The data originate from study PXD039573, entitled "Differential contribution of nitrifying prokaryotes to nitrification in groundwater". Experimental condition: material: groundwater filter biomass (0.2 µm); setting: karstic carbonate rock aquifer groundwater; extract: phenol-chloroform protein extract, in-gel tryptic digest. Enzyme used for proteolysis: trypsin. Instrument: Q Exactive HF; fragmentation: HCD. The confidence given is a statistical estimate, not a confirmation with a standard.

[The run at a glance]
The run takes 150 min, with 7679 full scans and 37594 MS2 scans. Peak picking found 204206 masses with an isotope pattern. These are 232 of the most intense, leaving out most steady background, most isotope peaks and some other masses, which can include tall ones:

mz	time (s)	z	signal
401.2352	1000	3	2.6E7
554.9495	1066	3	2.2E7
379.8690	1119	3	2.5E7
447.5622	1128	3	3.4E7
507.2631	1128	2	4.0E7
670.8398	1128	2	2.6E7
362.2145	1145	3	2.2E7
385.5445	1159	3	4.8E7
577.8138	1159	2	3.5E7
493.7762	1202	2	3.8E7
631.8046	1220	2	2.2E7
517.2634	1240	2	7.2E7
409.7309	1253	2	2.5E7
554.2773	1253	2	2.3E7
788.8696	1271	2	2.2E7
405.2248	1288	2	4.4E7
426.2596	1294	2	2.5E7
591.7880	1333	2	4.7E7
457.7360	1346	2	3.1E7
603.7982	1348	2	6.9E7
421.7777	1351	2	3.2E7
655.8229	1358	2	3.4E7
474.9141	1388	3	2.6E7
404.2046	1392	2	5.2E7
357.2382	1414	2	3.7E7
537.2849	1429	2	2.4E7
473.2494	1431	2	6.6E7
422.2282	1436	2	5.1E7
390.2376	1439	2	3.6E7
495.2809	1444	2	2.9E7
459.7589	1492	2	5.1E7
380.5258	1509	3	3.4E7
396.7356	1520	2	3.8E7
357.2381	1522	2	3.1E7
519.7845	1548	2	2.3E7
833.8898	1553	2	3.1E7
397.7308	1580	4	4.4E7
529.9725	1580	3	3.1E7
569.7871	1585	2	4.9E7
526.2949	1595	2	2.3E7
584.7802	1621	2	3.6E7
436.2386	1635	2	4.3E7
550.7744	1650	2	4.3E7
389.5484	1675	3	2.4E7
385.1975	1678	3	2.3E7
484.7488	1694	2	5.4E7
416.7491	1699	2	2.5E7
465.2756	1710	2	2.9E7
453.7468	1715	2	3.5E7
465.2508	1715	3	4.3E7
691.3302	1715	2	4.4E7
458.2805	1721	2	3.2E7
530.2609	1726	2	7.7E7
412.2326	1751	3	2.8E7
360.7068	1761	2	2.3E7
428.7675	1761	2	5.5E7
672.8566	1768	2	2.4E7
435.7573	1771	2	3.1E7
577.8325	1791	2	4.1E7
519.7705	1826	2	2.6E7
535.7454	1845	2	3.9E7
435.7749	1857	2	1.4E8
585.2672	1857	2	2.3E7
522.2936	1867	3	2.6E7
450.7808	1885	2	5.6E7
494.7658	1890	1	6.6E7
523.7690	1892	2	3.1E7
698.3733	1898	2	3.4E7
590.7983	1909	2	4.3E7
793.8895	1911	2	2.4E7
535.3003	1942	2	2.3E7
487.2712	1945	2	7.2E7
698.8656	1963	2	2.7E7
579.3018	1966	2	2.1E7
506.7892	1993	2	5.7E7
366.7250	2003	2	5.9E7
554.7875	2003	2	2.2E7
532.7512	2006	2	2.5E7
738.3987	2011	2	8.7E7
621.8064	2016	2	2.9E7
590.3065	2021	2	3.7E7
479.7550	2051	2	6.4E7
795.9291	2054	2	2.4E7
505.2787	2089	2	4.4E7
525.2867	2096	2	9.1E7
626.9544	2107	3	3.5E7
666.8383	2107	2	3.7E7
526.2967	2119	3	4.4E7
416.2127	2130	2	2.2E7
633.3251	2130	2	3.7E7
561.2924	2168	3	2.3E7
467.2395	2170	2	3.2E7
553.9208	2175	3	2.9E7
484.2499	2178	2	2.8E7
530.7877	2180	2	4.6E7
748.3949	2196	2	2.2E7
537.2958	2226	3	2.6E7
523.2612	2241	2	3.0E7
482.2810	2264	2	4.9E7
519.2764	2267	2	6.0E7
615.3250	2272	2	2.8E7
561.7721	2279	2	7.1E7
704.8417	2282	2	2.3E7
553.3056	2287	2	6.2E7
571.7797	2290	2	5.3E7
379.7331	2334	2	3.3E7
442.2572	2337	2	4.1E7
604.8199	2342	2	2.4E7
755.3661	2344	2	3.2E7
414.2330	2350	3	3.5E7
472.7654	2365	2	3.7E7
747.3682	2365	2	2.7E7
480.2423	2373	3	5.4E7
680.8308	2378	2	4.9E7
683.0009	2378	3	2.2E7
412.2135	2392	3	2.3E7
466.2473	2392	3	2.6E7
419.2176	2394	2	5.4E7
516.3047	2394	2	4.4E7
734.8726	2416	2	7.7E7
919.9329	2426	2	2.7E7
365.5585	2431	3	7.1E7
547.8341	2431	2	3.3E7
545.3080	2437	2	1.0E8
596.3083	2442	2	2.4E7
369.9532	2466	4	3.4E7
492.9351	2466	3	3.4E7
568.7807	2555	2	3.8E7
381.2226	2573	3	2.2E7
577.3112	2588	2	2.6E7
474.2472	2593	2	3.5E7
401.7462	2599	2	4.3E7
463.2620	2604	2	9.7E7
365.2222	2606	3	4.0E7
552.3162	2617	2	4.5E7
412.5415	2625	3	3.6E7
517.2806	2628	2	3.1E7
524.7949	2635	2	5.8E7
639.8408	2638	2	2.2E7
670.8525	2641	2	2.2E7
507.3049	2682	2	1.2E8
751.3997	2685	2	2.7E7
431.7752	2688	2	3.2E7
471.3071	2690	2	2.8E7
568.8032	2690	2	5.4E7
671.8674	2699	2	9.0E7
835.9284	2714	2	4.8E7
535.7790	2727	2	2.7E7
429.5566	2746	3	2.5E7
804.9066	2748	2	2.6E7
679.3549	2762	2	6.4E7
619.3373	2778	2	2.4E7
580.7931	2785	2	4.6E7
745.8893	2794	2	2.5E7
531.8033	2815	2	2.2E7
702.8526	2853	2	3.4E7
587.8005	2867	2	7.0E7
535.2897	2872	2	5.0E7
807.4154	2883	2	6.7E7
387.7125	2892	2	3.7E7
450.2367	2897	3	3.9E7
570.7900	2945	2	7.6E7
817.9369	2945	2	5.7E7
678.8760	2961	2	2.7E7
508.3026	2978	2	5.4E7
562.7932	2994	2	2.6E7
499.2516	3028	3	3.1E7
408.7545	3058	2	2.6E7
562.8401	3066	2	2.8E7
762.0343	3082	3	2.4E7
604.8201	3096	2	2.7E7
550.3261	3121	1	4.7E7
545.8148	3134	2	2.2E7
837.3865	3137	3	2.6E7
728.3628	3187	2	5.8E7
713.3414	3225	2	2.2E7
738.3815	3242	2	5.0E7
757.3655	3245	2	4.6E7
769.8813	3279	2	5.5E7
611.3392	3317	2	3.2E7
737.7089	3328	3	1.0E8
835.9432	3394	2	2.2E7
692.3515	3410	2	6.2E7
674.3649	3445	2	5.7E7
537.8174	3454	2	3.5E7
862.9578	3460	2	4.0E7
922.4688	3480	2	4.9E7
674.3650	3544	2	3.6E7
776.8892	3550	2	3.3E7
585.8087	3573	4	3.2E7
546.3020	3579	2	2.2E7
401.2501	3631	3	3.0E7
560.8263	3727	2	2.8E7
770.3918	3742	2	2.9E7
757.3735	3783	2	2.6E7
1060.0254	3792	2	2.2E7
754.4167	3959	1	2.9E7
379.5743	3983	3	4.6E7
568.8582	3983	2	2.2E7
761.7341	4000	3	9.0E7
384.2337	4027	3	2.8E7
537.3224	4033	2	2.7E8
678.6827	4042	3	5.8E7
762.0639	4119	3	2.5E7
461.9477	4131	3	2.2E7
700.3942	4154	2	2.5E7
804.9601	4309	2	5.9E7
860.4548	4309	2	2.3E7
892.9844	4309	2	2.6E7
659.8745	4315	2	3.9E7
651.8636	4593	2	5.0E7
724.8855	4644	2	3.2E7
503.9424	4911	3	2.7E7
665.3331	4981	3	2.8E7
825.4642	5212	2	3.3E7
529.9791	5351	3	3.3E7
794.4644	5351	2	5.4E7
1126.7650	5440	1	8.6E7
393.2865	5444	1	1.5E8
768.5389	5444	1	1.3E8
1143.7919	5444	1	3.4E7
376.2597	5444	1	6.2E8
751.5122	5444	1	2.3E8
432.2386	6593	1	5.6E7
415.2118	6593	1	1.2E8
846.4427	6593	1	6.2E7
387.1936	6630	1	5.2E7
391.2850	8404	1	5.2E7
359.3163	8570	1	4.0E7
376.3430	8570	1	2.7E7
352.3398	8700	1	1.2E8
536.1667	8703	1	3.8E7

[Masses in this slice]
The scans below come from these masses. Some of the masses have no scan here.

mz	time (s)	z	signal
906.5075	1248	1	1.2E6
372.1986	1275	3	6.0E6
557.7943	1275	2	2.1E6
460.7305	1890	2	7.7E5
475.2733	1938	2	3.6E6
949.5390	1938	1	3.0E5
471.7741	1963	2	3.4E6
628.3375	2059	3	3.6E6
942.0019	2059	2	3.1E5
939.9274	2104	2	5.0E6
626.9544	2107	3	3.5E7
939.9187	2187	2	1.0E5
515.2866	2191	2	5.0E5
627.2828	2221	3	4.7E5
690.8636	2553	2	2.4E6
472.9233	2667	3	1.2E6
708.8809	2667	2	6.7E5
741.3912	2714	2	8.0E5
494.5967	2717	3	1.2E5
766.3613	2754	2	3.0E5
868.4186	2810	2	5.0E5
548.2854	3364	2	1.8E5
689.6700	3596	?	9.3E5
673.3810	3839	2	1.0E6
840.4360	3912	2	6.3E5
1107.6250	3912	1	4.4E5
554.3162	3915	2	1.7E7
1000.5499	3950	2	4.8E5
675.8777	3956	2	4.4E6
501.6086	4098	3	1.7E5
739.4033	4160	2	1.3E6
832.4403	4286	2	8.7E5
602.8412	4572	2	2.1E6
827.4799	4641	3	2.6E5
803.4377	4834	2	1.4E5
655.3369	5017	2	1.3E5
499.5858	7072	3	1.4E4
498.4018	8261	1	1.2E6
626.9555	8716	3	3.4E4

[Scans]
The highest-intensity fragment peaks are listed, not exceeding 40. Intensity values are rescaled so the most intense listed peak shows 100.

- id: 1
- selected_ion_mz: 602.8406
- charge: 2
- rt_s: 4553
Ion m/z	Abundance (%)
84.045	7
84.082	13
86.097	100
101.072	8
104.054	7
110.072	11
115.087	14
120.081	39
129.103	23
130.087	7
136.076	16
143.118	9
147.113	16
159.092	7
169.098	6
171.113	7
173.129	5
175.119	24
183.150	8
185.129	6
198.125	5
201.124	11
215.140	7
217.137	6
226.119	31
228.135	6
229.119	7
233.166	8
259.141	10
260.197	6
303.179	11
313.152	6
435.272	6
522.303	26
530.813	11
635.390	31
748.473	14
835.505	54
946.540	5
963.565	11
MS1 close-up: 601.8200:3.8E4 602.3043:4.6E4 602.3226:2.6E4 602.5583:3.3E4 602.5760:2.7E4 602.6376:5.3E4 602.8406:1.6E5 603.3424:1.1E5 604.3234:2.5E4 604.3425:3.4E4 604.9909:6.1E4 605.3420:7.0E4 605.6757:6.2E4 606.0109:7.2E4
Sequence: SGPQSILSLFR (0.99)
Peak annotations:
175.119  y1+ +R
435.272  y3+ +LF
522.303  y4+ +S
635.390  y5+ +L
748.473  y6+ +I
835.505  y7+ +S
963.565  y8+ +Q
530.813  y9++ +P
946.540  y8-NH3+
173.129  SI-CO internal
198.125  PQ-CO internal
201.124  SI internal
226.119  PQ internal
313.152  PQS internal
84.045  imm Q-NH3
86.097  imm L/I
101.072  imm Q
120.081  imm F

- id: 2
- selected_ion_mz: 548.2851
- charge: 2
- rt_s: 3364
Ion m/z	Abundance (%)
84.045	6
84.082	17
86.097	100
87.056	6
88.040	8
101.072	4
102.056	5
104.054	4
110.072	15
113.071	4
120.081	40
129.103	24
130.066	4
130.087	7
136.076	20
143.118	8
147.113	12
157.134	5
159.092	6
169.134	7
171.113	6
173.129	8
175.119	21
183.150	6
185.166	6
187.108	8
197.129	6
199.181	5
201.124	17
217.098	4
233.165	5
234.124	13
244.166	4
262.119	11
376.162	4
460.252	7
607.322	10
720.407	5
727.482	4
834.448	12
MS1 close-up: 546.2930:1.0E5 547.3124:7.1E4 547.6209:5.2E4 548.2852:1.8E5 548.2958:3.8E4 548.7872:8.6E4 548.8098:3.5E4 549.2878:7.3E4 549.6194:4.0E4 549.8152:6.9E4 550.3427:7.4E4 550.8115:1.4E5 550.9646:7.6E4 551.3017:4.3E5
Sequence: NFNLFIGDR (0.85); or anything else (0.15)
Peak annotations:
175.119  y1+ +R
460.252  y4+ +IGD
607.322  y5+ +F
720.407  y6+ +L
834.448  y7+ +N
262.119  b2+ +NF
376.162  b3+ +N
87.056  a1+
234.124  a2+
143.118  IG-CO internal
171.113  IG internal
86.097  imm L/I
88.040  imm D
120.081  imm F

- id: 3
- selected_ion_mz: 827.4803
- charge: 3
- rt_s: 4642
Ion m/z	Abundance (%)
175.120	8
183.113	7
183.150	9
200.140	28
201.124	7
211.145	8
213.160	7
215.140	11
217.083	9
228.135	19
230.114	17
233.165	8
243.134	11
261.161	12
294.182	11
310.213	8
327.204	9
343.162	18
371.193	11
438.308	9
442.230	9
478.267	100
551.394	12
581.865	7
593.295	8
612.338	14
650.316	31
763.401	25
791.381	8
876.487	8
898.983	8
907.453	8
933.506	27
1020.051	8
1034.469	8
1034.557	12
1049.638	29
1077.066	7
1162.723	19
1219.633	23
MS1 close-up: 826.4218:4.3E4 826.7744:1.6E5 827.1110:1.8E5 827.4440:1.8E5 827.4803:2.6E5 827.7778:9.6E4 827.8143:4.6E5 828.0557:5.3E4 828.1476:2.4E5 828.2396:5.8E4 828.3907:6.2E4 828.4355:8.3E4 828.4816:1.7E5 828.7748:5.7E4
Sequence: LEQAGLKPIVLVGGATGLIGDPSFK (0.99)
Peak annotations:
294.182  y2+ +FK
478.267  y4+ +PS
593.295  y5+ +D
650.316  y6+ +G
763.401  y7+ +I
876.487  y8+ +L
933.506  y9+ +G
1034.557  y10+ +T
1219.633  y13+ +GGA
243.134  b2+ +LE
371.193  b3+ +Q
442.230  b4+ +A
612.338  b6+ +GL
1049.638  b10+
1162.723  b11+ +L
581.865  b11++
215.140  a2+
183.150  PI-CO internal
211.145  PI internal
213.160  IV internal
230.114  GAT internal
310.213  PIV internal
327.204  LVGG internal
438.308  KPIV internal

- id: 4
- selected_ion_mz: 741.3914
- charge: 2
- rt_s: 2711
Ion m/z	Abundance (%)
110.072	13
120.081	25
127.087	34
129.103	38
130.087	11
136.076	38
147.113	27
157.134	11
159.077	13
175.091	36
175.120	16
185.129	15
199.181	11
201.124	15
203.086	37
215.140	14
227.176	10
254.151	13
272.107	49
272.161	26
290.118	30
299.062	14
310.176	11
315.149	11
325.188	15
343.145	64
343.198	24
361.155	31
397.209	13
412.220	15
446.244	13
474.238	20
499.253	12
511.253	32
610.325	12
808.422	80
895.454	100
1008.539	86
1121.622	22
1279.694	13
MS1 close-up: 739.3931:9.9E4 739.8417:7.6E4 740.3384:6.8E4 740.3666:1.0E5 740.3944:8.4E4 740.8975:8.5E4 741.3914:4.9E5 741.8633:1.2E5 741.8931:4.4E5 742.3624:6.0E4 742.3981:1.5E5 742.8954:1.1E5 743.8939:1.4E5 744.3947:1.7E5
Sequence: AMSAILSPTVNSYK (0.99)
Peak annotations:
147.113  y1+ +K
310.176  y2+ +Y
397.209  y3+ +S
511.253  y4+ +N
610.325  y5+ +V
808.422  y7+ +PT
895.454  y8+ +S
1008.539  y9+ +L
1121.622  y10+ +I
1279.694  y12+ +SA
203.086  b2+ +AM
290.118  b3+ +S
361.155  b4+ +A
474.238  b5+ +I
129.103  y1-H2O+
130.087  y1-NH3+
272.107  b3-H2O+
343.145  b4-H2O+
175.091  a2+
446.244  a5+
157.134  AI-CO internal
159.077  SA internal
185.129  AI internal
199.181  IL-CO internal
201.124  LS internal
227.176  IL internal
254.151  SAI-H2O internal
272.161  SAI internal
412.220  PTVN internal
499.253  PTVNS internal
136.076  imm Y

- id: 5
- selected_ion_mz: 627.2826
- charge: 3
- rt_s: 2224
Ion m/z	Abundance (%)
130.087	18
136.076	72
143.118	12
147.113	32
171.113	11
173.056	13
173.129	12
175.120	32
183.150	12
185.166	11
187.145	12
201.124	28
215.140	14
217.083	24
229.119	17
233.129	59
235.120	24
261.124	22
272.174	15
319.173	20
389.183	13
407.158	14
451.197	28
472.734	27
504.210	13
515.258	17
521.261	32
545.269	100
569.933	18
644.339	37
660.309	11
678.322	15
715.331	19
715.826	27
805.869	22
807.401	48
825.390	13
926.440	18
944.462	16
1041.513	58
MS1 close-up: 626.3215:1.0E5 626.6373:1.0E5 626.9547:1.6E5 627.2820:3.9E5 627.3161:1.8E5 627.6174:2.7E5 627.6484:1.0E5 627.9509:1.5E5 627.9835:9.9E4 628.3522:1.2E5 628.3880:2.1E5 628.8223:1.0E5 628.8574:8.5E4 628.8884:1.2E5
Sequence: GDPYQN(+0.98)YPHYVPEGSR (0.90)
Peak annotations:
175.120  y1+ +R
319.173  y3+ +GS
545.269  y5+ +PE
644.339  y6+ +V
807.401  y7+ +Y
944.462  y8+ +H
472.734  y8++
1041.513  y9+ +P
521.261  y9++
660.309  y11++ +N(+0.98)Y
805.869  y13++ +YQ
569.933  y14+++ +P
173.056  b2+ +GD
715.331  y12-H2O++
715.826  y12-NH3++
233.129  PY-CO internal
235.120  PH internal
261.124  PY internal
389.183  PYQ internal
407.158  YQN(+0.98) internal
504.210  DPYQ internal
136.076  imm Y

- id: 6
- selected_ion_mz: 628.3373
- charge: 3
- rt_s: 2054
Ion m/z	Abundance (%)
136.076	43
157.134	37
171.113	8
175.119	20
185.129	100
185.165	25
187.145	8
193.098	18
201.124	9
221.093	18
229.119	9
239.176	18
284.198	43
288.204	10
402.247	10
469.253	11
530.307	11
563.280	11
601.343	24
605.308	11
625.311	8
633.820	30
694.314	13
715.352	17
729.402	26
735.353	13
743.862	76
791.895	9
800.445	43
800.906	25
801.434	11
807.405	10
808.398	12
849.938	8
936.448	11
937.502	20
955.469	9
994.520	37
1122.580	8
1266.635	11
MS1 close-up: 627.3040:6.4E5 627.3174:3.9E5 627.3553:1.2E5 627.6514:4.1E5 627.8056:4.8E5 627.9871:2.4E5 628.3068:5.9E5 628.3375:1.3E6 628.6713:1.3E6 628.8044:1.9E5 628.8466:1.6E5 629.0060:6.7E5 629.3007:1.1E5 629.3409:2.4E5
Sequence: IAVIGYGSQGHAQAQNLR (0.99)
Peak annotations:
175.119  y1+ +R
288.204  y2+ +L
402.247  y3+ +N
530.307  y4+ +Q
601.343  y5+ +A
729.402  y6+ +Q
800.445  y7+ +A
937.502  y8+ +H
469.253  y8++
994.520  y9+ +G
1122.580  y10+ +Q
605.308  y11++ +S
1266.635  y12+ +G
633.820  y12++
715.352  y13++ +Y
743.862  y14++ +G
849.938  y16++ +VI
185.129  b2+ +IA
284.198  b3+ +V
625.311  y12-NH3++
735.353  y14-NH3++
791.895  y15-NH3++
157.134  a2+
171.113  AV internal
193.098  GY-CO internal
221.093  GY internal
136.076  imm Y

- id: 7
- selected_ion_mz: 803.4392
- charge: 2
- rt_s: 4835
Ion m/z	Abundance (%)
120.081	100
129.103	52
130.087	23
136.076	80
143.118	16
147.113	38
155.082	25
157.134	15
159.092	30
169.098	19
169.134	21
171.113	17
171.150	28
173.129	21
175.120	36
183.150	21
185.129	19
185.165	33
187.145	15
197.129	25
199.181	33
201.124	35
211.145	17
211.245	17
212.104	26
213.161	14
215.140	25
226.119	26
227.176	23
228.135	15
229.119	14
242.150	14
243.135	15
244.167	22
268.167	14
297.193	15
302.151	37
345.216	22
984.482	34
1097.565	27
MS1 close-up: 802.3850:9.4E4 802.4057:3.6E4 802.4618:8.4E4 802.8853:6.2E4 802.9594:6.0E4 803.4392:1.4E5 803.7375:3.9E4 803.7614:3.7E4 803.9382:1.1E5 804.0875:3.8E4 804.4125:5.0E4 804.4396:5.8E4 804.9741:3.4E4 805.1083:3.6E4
Sequence: ALGPGLLGDAVYNAFK (0.80); or anything else (0.20)
Peak annotations:
147.113  y1+ +K
984.482  y9+
1097.565  y10+ +L
185.129  b2+ +AL
242.150  b3+ +G
129.103  y1-H2O+
130.087  y1-NH3+
157.134  a2+
212.104  GPG internal
268.167  LGP internal
120.081  imm F
136.076  imm Y

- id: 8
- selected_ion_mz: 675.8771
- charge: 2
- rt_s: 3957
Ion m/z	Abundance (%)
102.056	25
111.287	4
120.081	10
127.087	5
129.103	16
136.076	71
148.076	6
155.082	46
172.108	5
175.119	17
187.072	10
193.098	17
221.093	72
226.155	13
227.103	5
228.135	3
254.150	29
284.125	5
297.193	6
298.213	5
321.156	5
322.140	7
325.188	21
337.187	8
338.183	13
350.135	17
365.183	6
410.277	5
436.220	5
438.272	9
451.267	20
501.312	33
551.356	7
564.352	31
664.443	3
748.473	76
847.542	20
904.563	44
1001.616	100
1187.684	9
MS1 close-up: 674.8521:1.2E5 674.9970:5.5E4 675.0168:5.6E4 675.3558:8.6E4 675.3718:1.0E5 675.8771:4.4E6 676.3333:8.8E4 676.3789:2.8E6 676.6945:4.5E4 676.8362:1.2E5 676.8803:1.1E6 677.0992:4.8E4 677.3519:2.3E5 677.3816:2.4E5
Sequence: YGEPGVALLLYR (0.99)
Peak annotations:
175.119  y1+ +R
338.183  y2+ +Y
451.267  y3+ +L
564.352  y4+ +L
748.473  y6+ +AL
847.542  y7+ +V
904.563  y8+ +G
1001.616  y9+ +P
501.312  y9++
1187.684  y11+ +GE
221.093  b2+ +YG
350.135  b3+ +E
321.156  y2-NH3+
193.098  a2+
322.140  a3+
127.087  PG-CO internal
155.082  PG internal
187.072  GE internal
227.103  EP internal
228.135  GVA internal
254.150  PGV internal
284.125  GEP internal
298.213  ALL internal
325.188  PGVA internal
438.272  PGVAL internal
551.356  PGVALL internal
102.056  imm E
136.076  imm Y

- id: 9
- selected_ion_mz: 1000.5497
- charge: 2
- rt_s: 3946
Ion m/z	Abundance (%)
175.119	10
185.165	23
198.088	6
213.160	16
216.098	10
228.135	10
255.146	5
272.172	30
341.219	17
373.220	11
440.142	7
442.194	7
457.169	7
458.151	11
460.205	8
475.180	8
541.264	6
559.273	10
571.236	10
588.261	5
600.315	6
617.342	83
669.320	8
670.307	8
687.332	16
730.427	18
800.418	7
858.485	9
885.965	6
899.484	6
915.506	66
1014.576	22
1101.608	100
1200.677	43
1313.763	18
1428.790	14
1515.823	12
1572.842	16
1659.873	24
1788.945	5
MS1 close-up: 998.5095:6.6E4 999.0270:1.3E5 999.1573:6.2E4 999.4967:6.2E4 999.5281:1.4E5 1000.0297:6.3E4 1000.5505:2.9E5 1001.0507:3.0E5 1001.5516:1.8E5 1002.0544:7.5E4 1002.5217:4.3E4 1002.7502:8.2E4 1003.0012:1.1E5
Sequence: IVQSGSDLVSVGQLPFTPR (0.99)
Peak annotations:
175.119  y1+ +R
272.172  y2+ +P
373.220  y3+ +T
617.342  y5+ +PF
730.427  y6+ +L
858.485  y7+ +Q
915.506  y8+ +G
1014.576  y9+ +V
1101.608  y10+ +S
1200.677  y11+ +V
1313.763  y12+ +L
1428.790  y13+ +D
1515.823  y14+ +S
1572.842  y15+ +G
1659.873  y16+ +S
213.160  b2+ +IV
341.219  b3+ +Q
687.332  b7+
800.418  b8+ +L
899.484  b9+ +V
255.146  y2-NH3+
600.315  y5-NH3+
885.965  y17-NH3++
669.320  b7-H2O+
670.307  b7-NH3+
185.165  a2+
198.088  QS-H2O internal
216.098  QS internal
228.135  VQ internal

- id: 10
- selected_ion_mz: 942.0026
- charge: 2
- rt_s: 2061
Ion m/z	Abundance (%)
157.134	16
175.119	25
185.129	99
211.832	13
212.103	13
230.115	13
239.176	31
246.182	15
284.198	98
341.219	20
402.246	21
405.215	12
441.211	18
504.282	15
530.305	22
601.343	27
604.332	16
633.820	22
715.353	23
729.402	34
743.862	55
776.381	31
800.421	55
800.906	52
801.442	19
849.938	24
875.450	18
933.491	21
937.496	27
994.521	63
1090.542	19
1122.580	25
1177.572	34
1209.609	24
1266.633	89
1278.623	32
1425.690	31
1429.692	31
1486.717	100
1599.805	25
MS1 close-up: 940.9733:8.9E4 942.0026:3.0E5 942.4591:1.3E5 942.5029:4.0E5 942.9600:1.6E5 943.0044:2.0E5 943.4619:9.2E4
The same neutral mass as scan 6, at another charge and at about the same time. The peaks in common include that scan's y8+, y9+, y10+, y12+, y12++, y13++, y14++ and y16++.
Sequence: IAVIGYGSQGHAQAQNLR (0.99)
Peak annotations:
175.119  y1+ +R
402.246  y3+ +NL
530.305  y4+ +Q
601.343  y5+ +A
729.402  y6+ +Q
937.496  y8+ +HA
994.521  y9+ +G
1122.580  y10+ +Q
1209.609  y11+ +S
1266.633  y12+ +G
633.820  y12++
1429.692  y13+ +Y
715.353  y13++
1486.717  y14+ +G
743.862  y14++
1599.805  y15+ +I
849.938  y16++ +V
185.129  b2+ +IA
284.198  b3+ +V
157.134  a2+
933.491  precursor-NH3++
341.219  AVIG internal

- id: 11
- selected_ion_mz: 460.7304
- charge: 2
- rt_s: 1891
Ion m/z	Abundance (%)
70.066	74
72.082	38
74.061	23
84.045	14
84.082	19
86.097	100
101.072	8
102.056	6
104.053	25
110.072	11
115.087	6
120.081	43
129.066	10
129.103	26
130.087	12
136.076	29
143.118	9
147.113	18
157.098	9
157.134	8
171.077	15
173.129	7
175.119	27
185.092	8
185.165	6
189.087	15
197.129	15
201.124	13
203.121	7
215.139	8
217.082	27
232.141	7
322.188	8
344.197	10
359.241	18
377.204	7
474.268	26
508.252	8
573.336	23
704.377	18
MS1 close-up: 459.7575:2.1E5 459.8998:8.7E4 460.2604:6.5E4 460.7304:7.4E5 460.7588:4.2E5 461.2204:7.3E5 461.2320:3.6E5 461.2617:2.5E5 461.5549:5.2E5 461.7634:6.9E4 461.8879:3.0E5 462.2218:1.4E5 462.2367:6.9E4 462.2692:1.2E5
Sequence: TDMVDALR (0.99)
Peak annotations:
175.119  y1+ +R
359.241  y3+ +AL
474.268  y4+ +D
573.336  y5+ +V
704.377  y6+ +M
217.082  b2+ +TD
74.061  a1+
189.087  a2+
72.082  imm V
86.097  imm L/I
104.053  imm M

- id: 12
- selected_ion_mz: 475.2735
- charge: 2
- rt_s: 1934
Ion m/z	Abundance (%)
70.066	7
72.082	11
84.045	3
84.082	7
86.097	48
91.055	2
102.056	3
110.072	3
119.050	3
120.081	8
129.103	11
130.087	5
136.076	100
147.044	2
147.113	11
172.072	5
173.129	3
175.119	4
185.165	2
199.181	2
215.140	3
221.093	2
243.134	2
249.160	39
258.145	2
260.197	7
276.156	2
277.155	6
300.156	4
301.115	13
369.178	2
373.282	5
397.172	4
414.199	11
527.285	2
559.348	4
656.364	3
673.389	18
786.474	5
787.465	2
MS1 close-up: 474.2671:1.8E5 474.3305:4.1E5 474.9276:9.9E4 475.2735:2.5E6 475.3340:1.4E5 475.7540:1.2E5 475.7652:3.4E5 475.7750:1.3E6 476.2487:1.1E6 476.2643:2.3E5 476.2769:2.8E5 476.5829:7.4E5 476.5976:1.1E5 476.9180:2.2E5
Sequence: YLNGELIK (0.90)
Peak annotations:
147.113  y1+ +K
260.197  y2+ +I
373.282  y3+ +L
559.348  y5+ +GE
673.389  y6+ +N
786.474  y7+ +L
277.155  b2+ +YL
129.103  y1-H2O+
130.087  y1-NH3+
656.364  y6-NH3+
249.160  a2+
172.072  NG internal
215.140  EL-CO internal
243.134  EL internal
300.156  GEL internal
301.115  NGE internal
414.199  LNGE internal
84.045  imm E-H2O
84.082  imm K-NH3
86.097  imm L/I
102.056  imm E
136.076  imm Y

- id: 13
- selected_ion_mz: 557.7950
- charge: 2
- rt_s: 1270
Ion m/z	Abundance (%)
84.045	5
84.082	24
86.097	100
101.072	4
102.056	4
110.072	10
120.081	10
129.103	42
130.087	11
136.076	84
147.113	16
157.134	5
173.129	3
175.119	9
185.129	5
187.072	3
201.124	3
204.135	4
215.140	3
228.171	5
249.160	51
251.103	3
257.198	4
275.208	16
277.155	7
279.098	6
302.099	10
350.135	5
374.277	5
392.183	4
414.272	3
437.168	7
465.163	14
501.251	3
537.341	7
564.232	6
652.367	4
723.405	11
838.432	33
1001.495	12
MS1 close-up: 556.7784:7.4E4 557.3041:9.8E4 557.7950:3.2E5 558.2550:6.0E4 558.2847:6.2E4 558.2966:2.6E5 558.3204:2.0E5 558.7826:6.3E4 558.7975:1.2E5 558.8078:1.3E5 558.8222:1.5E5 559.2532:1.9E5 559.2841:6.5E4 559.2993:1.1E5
Sequence: LYDADYVKK (0.99)
Peak annotations:
147.113  y1+ +K
275.208  y2+ +K
374.277  y3+ +V
537.341  y4+ +Y
652.367  y5+ +D
723.405  y6+ +A
838.432  y7+ +D
1001.495  y8+ +Y
501.251  y8++
277.155  b2+ +LY
392.183  b3+ +D
129.103  y1-H2O+
130.087  y1-NH3+
257.198  y2-H2O+
249.160  a2+
187.072  DA internal
228.171  VK internal
251.103  YD-CO internal
279.098  YD internal
302.099  DAD internal
350.135  YDA internal
465.163  YDAD internal
84.082  imm K-NH3
86.097  imm L/I
136.076  imm Y

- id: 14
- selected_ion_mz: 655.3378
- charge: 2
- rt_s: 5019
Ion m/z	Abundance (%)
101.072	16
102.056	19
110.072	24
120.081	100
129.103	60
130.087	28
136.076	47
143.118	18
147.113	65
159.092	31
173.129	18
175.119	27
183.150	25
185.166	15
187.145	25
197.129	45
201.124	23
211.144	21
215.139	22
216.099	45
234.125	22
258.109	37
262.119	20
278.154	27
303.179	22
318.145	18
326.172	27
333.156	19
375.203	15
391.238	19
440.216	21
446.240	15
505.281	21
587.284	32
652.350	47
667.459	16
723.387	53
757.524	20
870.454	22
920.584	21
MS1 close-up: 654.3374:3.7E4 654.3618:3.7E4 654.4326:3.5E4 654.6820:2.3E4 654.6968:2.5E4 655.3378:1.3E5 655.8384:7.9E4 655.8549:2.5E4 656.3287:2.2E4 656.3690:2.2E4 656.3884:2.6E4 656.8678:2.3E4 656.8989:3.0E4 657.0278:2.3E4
Sequence: (-17.03)-QITNFAFNLMK (0.99)
Peak annotations:
147.113  y1+ +K
278.154  y2+ +M
391.238  y3+ +L
505.281  y4+ +N
652.350  y5+ +F
723.387  y6+ +A
870.454  y7+ +F
326.172  b3+ +(-17.03)-QIT
440.216  b4+ +N
587.284  b5+ +F
129.103  y1-H2O+
130.087  y1-NH3+
197.129  a2+
187.145  IT-CO internal
215.139  IT internal
216.099  TN internal
234.125  NF-CO internal
262.119  NF internal
333.156  NFA internal
375.203  FNL internal
446.240  AFNL internal
101.072  imm Q
120.081  imm F

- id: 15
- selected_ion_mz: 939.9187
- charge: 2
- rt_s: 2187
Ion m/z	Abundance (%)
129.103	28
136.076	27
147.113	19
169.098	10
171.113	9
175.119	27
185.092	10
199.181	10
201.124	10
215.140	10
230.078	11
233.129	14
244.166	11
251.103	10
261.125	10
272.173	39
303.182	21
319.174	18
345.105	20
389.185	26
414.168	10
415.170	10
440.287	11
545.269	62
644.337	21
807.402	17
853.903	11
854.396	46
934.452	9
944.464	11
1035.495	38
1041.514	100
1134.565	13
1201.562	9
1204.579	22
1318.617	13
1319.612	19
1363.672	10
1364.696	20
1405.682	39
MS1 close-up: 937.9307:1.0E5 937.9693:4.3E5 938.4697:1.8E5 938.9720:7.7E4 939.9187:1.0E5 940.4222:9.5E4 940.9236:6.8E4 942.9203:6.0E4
Against scan 5, the neutral mass is about 1.00 Da lighter. Shared peaks include scan 5's y1+, y3+, y5+, y6+, y7+, y8+ and y9+.
Sequence: GDPYQNYPHYVPEGSR (0.90)
Peak annotations:
175.119  y1+ +R
319.174  y3+ +GS
545.269  y5+ +PE
644.337  y6+ +V
807.402  y7+ +Y
944.464  y8+ +H
1041.514  y9+ +P
1204.579  y10+ +Y
1318.617  y11+ +N
853.903  y14++ +PYQ
389.185  PYQ internal
136.076  imm Y
1319.612  y11+ isotope

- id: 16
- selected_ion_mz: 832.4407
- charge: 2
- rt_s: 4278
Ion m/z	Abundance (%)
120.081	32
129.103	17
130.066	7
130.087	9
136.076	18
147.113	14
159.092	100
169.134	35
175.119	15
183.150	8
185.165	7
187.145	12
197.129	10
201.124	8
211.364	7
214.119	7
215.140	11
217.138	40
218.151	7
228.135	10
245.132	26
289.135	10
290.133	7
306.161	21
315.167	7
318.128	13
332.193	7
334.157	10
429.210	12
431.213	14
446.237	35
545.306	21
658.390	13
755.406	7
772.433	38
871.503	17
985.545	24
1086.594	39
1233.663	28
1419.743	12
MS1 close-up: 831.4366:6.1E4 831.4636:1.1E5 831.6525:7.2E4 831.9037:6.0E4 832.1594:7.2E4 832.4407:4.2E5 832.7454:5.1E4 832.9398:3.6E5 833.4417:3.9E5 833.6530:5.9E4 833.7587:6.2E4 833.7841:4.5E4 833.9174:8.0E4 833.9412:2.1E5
Sequence: IMWFTNVNLVNNAK (0.99)
Peak annotations:
147.113  y1+ +K
218.151  y2+ +A
332.193  y3+ +N
446.237  y4+ +N
545.306  y5+ +V
658.390  y6+ +L
772.433  y7+ +N
871.503  y8+ +V
985.545  y9+ +N
1086.594  y10+ +T
1233.663  y11+ +F
1419.743  y12+ +W
245.132  b2+ +IM
431.213  b3+ +W
129.103  y1-H2O+
130.087  y1-NH3+
201.124  y2-NH3+
315.167  y3-NH3+
429.210  y4-NH3+
755.406  y7-NH3+
217.138  a2+
214.119  NV internal
228.135  NL internal
290.133  MW-CO internal
306.161  WF-CO internal
318.128  MW internal
334.157  WF internal
120.081  imm F
159.092  imm W

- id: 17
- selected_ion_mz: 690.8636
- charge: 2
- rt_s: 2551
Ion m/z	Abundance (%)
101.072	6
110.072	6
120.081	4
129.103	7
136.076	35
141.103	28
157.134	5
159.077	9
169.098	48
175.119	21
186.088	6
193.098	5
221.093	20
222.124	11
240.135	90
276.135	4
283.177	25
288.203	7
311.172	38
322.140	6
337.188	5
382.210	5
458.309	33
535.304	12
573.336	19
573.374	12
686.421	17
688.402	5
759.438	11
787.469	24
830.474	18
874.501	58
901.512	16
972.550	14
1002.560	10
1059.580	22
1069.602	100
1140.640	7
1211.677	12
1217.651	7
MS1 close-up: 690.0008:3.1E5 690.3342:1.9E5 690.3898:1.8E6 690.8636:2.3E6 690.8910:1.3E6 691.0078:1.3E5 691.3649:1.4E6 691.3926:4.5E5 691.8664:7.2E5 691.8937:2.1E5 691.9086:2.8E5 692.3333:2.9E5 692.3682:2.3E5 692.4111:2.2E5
Sequence: YGTGQSTIDGIIR (0.99)
Peak annotations:
175.119  y1+ +R
288.203  y2+ +I
458.309  y4+ +GI
573.336  y5+ +D
686.421  y6+ +I
787.469  y7+ +T
874.501  y8+ +S
1002.560  y9+ +Q
1059.580  y10+ +G
1217.651  y12+ +GT
221.093  b2+ +YG
322.140  b3+ +T
193.098  a2+
101.072  imm Q
136.076  imm Y

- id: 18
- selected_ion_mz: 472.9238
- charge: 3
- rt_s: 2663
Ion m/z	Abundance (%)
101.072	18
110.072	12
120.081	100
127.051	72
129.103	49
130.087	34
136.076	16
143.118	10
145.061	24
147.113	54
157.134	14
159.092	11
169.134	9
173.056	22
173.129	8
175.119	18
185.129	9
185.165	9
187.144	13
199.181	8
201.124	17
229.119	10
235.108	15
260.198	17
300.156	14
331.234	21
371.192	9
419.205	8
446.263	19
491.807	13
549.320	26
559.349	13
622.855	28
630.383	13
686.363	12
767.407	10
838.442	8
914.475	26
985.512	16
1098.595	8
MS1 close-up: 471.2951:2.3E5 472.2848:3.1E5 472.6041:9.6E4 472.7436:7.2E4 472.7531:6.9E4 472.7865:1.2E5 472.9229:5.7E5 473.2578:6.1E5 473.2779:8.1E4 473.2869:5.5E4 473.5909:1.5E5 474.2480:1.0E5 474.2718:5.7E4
Sequence: GDFDRPVAIDALK (0.99)
Peak annotations:
147.113  y1+ +K
260.198  y2+ +L
331.234  y3+ +A
446.263  y4+ +D
559.349  y5+ +I
630.383  y6+ +A
491.807  y9++ +RPV
549.320  y10++ +D
622.855  y11++ +F
173.056  b2+ +GD
129.103  y1-H2O+
130.087  y1-NH3+
145.061  a2+
157.134  AI-CO internal
185.129  AI internal
201.124  ID-CO internal
229.119  ID internal
300.156  AID internal
371.192  AIDA internal
419.205  FDR internal
120.081  imm F

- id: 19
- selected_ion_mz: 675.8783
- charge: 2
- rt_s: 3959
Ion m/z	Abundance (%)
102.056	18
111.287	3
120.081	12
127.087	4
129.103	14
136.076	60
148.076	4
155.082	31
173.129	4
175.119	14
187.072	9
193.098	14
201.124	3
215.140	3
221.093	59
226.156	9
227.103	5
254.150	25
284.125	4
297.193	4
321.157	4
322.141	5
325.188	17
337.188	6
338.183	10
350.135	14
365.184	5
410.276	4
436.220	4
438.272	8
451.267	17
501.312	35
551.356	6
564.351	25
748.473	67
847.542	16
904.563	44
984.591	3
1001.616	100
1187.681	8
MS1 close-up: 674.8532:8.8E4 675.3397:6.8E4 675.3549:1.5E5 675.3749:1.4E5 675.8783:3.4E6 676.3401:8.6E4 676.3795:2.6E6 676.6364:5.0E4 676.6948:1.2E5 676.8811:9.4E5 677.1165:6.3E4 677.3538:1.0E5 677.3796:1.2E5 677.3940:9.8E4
Same precursor as scan 8 and at about the same time. The peaks in common include scan 8's y3+, y4+, y6+, y7+, y8+, y9+, y9++ and y11+.
Sequence: YGEPGVALLLYR (0.99)
Peak annotations:
175.119  y1+ +R
338.183  y2+ +Y
451.267  y3+ +L
564.351  y4+ +L
748.473  y6+ +AL
847.542  y7+ +V
904.563  y8+ +G
1001.616  y9+ +P
501.312  y9++
1187.681  y11+ +GE
221.093  b2+ +YG
350.135  b3+ +E
321.157  y2-NH3+
984.591  y9-NH3+
193.098  a2+
322.141  a3+
127.087  PG-CO internal
155.082  PG internal
187.072  GE internal
227.103  EP internal
254.150  PGV internal
284.125  GEP internal
325.188  PGVA internal
438.272  PGVAL internal
551.356  PGVALL internal
102.056  imm E
136.076  imm Y

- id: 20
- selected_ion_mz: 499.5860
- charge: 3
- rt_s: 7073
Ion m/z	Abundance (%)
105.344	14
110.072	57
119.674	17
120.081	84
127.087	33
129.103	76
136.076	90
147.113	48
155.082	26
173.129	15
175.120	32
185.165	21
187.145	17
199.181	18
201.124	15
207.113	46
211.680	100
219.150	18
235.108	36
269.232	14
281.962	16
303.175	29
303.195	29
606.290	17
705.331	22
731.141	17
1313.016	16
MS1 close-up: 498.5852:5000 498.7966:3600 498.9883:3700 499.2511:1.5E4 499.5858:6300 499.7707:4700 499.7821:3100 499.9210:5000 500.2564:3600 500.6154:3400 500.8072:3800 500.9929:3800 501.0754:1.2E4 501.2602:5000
Sequence: unassigned

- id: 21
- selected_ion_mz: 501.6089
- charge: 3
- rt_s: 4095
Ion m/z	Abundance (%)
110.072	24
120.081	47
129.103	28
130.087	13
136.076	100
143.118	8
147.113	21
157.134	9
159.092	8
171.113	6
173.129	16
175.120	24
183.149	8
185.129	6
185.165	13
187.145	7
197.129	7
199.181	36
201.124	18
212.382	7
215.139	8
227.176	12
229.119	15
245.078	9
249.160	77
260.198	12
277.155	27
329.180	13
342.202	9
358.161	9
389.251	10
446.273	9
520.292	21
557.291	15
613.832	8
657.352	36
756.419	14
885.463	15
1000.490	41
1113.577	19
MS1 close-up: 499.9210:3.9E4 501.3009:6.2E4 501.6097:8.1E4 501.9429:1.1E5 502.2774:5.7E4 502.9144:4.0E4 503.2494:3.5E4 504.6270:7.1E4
Sequence: IYIIDEVHMLTR (0.99)
Peak annotations:
175.120  y1+ +R
389.251  y3+ +LT
520.292  y4+ +M
657.352  y5+ +H
329.180  y5++
756.419  y6+ +V
885.463  y7+ +E
1000.490  y8+ +D
1113.577  y9+ +I
557.291  y9++
613.832  y10++ +I
277.155  b2+ +IY
249.160  a2+
187.145  LT-CO internal
197.129  LT-H2O internal
199.181  II-CO internal
201.124  ID-CO internal
215.139  LT internal
227.176  II internal
229.119  ID internal
245.078  DE internal
342.202  IID internal
358.161  IDE internal
110.072  imm H
136.076  imm Y

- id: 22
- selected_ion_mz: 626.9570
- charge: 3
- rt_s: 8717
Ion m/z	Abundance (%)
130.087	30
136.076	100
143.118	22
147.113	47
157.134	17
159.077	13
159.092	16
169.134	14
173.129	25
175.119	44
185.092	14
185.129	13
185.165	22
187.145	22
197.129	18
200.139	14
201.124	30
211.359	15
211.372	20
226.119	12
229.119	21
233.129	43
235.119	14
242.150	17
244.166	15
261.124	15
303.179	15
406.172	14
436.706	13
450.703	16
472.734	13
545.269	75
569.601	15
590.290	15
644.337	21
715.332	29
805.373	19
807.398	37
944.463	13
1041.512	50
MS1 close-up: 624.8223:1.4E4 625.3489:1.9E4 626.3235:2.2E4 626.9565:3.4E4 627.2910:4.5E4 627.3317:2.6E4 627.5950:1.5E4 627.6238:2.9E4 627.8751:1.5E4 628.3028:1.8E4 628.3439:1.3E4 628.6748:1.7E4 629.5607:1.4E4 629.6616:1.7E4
The same neutral mass as scan 15, at another charge, but 109 min later. Recurring here: scan 15's y1+, y5+, y6+, y7+, y8+ and y9+.
Sequence: GDPYQNYPHYVPEGSR (0.90)
Peak annotations:
175.119  y1+ +R
545.269  y5+
644.337  y6+ +V
807.398  y7+ +Y
944.463  y8+ +H
472.734  y8++
1041.512  y9+ +P
805.373  y13++
569.601  y14+++ +P
715.332  y12-NH3++
169.134  VP-CO internal
197.129  VP internal
233.129  PY-CO internal
235.119  PH internal
261.124  PY internal
406.172  YQN internal
136.076  imm Y

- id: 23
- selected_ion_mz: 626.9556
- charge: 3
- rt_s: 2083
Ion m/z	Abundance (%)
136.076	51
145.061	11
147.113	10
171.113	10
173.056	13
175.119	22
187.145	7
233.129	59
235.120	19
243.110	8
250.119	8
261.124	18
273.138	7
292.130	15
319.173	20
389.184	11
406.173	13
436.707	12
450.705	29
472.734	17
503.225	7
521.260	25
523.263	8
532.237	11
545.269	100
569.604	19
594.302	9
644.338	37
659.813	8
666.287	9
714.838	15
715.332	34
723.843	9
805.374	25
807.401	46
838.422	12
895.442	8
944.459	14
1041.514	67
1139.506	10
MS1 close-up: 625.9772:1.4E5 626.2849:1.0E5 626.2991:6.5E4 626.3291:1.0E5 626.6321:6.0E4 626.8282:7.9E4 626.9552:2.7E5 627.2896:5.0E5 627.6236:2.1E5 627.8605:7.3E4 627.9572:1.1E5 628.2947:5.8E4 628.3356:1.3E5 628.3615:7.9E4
The same precursor as scan 22, but 111 min earlier. Shared peaks include that scan's y5+, y6+, y7+, y8+, y8++, y9+, y13++ and y14+++.
Sequence: GDPYQNYPHYVPEGSR (0.99)
Peak annotations:
175.119  y1+ +R
319.173  y3+ +GS
545.269  y5+ +PE
273.138  y5++
644.338  y6+ +V
807.401  y7+ +Y
944.459  y8+ +H
472.734  y8++
1041.514  y9+ +P
521.260  y9++
659.813  y11++ +NY
723.843  y12++ +Q
805.374  y13++ +Y
569.604  y14+++ +P
173.056  b2+ +GD
714.838  y12-H2O++
715.332  y12-NH3++
145.061  a2+
233.129  PY-CO internal
235.120  PH internal
243.110  QN internal
261.124  PY internal
292.130  YQ internal
389.184  PYQ internal
406.173  YQN internal
503.225  PYQN internal
594.302  PHYVP internal
666.287  PYQNY internal
136.076  imm Y

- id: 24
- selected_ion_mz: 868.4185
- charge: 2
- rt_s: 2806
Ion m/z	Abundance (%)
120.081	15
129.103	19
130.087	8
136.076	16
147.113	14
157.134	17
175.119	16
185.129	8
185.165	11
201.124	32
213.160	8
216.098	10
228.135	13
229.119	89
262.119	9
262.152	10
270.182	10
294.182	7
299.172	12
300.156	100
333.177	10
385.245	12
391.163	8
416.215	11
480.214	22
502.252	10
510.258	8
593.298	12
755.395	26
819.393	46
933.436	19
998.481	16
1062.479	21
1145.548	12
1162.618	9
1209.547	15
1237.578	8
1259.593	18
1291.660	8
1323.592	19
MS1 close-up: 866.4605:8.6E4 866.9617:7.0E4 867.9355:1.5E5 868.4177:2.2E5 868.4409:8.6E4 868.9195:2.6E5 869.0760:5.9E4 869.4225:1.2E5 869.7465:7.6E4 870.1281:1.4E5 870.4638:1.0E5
Sequence: VEAINFENPEIM(+15.99)GEK (0.99)
Peak annotations:
147.113  y1+ +K
333.177  y3+ +GE
480.214  y4+ +M(+15.99)
593.298  y5+ +I
819.393  y7+ +PE
933.436  y8+ +N
1062.479  y9+ +E
1209.547  y10+ +F
1323.592  y11+ +N
229.119  b2+ +VE
300.156  b3+ +A
129.103  y1-H2O+
130.087  y1-NH3+
416.215  y4-CH4SO+
755.395  y7-CH4SO+
998.481  y9-CH4SO+
1145.548  y10-CH4SO+
1259.593  y11-CH4SO+
510.258  b5-NH3+
201.124  a2+
157.134  AI-CO internal
185.129  AI internal
228.135  IN internal
262.119  NF internal
299.172  AIN internal
391.163  NFE internal
120.081  imm F

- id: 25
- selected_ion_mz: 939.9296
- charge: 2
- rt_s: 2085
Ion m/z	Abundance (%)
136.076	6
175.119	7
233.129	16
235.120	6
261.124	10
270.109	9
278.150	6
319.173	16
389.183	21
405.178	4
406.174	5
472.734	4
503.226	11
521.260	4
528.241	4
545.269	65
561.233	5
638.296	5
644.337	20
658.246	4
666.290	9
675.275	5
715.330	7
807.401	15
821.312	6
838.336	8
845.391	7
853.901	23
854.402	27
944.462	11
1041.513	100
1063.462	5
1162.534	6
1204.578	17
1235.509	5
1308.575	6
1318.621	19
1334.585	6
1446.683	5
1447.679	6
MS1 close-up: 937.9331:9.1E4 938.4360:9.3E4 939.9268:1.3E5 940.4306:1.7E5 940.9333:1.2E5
The same neutral mass as scan 23, in a different charge state and at about the same time. Recurring here: scan 23's y3+, y5+, y6+, y7+, y8+, y8++, y9+ and y9++.
Sequence: GDPYQNYPHYVPEGSR (0.99)
Peak annotations:
175.119  y1+ +R
319.173  y3+ +GS
545.269  y5+ +PE
644.337  y6+ +V
807.401  y7+ +Y
944.462  y8+ +H
472.734  y8++
1041.513  y9+ +P
521.260  y9++
1204.578  y10+ +Y
1318.621  y11+ +N
1446.683  y12+ +Q
853.901  y14++ +PY
270.109  b3+ +GDP
561.233  b5+ +YQ
675.275  b6+ +N
838.336  b7+ +Y
1235.509  b10+ +PHY
1334.585  b11+ +V
528.241  y5-NH3+
715.330  y12-NH3++
845.391  y14-NH3++
658.246  b6-NH3+
821.312  b7-NH3+
233.129  PY-CO internal
235.120  PH internal
261.124  PY internal
389.183  PYQ internal
406.174  YQN internal
503.226  PYQN internal
666.290  PYQNY internal
136.076  imm Y
854.402  y14++ isotope
1447.679  y12+ isotope

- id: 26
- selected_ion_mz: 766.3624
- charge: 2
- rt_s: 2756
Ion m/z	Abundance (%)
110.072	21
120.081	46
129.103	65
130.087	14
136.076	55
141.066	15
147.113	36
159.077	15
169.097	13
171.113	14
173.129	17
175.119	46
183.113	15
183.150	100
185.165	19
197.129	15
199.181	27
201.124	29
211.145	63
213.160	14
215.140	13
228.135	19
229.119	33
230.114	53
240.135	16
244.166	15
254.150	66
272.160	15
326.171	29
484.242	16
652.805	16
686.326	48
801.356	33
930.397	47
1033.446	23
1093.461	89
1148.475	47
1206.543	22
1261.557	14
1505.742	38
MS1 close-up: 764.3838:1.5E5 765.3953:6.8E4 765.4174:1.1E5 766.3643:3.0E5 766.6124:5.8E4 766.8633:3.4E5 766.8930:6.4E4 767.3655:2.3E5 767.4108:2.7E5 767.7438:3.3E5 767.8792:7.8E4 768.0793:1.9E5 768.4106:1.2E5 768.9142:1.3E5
Sequence: IDPLYEDAYYNR (0.98)
Peak annotations:
175.119  y1+ +R
686.326  y5+
801.356  y6+ +D
930.397  y7+ +E
1093.461  y8+ +Y
1206.543  y9+ +L
229.119  b2+ +ID
326.171  b3+ +P
201.124  a2+
136.076  imm Y

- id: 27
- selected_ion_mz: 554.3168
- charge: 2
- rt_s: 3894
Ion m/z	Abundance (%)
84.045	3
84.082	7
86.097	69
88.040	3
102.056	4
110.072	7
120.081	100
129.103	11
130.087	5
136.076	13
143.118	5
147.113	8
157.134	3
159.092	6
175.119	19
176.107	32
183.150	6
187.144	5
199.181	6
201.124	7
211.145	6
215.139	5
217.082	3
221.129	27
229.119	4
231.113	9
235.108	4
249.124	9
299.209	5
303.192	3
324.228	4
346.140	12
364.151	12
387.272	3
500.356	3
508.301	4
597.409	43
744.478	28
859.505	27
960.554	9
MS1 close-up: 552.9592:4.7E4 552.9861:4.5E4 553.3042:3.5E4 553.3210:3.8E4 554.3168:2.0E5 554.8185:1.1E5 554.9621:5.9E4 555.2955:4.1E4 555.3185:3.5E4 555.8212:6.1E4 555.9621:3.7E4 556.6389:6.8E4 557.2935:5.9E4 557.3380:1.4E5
Sequence: FTDFPLLVR (0.99)
Peak annotations:
175.119  y1+ +R
387.272  y3+ +LV
500.356  y4+ +L
597.409  y5+ +P
299.209  y5++
744.478  y6+ +F
859.505  y7+ +D
960.554  y8+ +T
249.124  b2+ +FT
364.151  b3+ +D
231.113  b2-H2O+
346.140  b3-H2O+
221.129  a2+
183.150  PL-CO internal
211.145  PL internal
217.082  TD internal
324.228  PLL internal
86.097  imm L/I
88.040  imm D
120.081  imm F

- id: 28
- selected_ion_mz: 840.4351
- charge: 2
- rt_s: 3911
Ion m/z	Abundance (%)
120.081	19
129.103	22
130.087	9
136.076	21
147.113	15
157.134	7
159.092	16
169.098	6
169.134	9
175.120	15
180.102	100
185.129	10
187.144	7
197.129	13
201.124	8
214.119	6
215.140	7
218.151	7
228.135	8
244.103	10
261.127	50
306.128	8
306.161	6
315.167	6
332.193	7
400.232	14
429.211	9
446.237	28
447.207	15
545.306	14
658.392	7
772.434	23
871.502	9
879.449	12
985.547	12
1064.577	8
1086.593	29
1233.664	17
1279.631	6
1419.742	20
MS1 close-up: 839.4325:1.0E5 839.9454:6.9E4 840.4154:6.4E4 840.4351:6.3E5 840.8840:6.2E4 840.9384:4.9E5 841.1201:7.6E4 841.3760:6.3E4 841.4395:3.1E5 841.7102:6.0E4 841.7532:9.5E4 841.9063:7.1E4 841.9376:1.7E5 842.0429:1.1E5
Compared with scan 16, the neutral mass is about 15.99 Da heavier. The peaks in common include that scan's y5+, y6+, y7+, y8+, y9+, y10+, y11+ and y12+. Shifted by that mass: that scan's b2+ to 261.127, b3+ to 447.207.
Sequence: IM(+15.99)WFTNVNLVNNAK (0.99)
Peak annotations:
147.113  y1+ +K
218.151  y2+ +A
332.193  y3+ +N
446.237  y4+ +N
545.306  y5+ +V
658.392  y6+ +L
772.434  y7+ +N
871.502  y8+ +V
985.547  y9+ +N
1086.593  y10+ +T
1233.664  y11+ +F
1419.742  y12+ +W
261.127  b2+ +IM(+15.99)
447.207  b3+ +W
129.103  y1-H2O+
130.087  y1-NH3+
201.124  y2-NH3+
315.167  y3-NH3+
429.211  y4-NH3+
197.129  b2-CH4SO+
214.119  NV internal
228.135  NL internal
120.081  imm F
159.092  imm W

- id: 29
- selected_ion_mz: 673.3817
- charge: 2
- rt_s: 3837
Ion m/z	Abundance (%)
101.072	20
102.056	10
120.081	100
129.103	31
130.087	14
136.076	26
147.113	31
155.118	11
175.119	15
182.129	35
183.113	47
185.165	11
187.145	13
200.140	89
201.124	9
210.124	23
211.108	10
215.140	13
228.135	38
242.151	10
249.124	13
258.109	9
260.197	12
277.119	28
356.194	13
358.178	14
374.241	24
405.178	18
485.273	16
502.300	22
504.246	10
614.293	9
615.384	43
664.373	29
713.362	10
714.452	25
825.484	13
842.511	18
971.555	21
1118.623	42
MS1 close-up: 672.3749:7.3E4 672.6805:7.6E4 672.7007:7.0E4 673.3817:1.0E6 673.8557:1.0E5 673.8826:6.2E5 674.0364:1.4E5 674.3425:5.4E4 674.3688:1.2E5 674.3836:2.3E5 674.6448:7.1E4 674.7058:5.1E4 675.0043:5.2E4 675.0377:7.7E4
Sequence: QVFEQVLQNLK (0.99)
Peak annotations:
147.113  y1+ +K
260.197  y2+ +L
374.241  y3+ +N
502.300  y4+ +Q
615.384  y5+ +L
714.452  y6+ +V
842.511  y7+ +Q
971.555  y8+ +E
1118.623  y9+ +F
228.135  b2+ +QV
504.246  b4+ +FE
129.103  y1-H2O+
130.087  y1-NH3+
485.273  y4-NH3+
825.484  y7-NH3+
210.124  b2-H2O+
211.108  b2-NH3+
358.178  b3-NH3+
614.293  b5-H2O+
713.362  b6-H2O+
101.072  a1+
200.140  a2+
664.373  precursor-H2O++
242.151  LQ internal
249.124  FE-CO internal
258.109  EQ internal
277.119  FE internal
356.194  LQN internal
405.178  FEQ internal
102.056  imm E
120.081  imm F

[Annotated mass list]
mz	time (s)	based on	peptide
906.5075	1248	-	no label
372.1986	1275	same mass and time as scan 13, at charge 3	LYDADYVKK
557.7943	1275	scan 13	LYDADYVKK
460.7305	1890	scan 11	TDMVDALR
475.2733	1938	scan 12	YLNGELIK
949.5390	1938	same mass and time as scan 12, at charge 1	YLNGELIK
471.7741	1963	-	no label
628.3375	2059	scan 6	IAVIGYGSQGHAQAQNLR
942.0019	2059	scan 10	IAVIGYGSQGHAQAQNLR
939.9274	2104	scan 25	GDPYQNYPHYVPEGSR
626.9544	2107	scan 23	GDPYQNYPHYVPEGSR
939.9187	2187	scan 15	GDPYQNYPHYVPEGSR
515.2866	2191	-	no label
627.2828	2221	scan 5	GDPYQN(+0.98)YPHYVPEGSR
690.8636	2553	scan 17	YGTGQSTIDGIIR
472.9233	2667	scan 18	GDFDRPVAIDALK
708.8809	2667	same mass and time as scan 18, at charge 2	GDFDRPVAIDALK
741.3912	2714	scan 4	AMSAILSPTVNSYK
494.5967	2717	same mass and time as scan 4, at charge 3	AMSAILSPTVNSYK
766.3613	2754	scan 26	IDPLYEDAYYNR
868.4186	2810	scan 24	VEAINFENPEIM(+15.99)GEK
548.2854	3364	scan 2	NFNLFIGDR
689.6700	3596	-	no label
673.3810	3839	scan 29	QVFEQVLQNLK
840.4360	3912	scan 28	IM(+15.99)WFTNVNLVNNAK
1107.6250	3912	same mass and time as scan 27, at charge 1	FTDFPLLVR
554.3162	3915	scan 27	FTDFPLLVR
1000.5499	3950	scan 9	IVQSGSDLVSVGQLPFTPR
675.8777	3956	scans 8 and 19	YGEPGVALLLYR
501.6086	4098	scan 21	IYIIDEVHMLTR
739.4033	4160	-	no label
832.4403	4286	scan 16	IMWFTNVNLVNNAK
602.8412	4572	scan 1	SGPQSILSLFR
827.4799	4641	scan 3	LEQAGLKPIVLVGGATGLIGDPSFK
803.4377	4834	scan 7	ALGPGLLGDAVYNAFK (uncertain)
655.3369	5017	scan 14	(-17.03)-QITNFAFNLMK
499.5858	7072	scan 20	no label
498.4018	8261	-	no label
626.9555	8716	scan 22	GDPYQNYPHYVPEGSR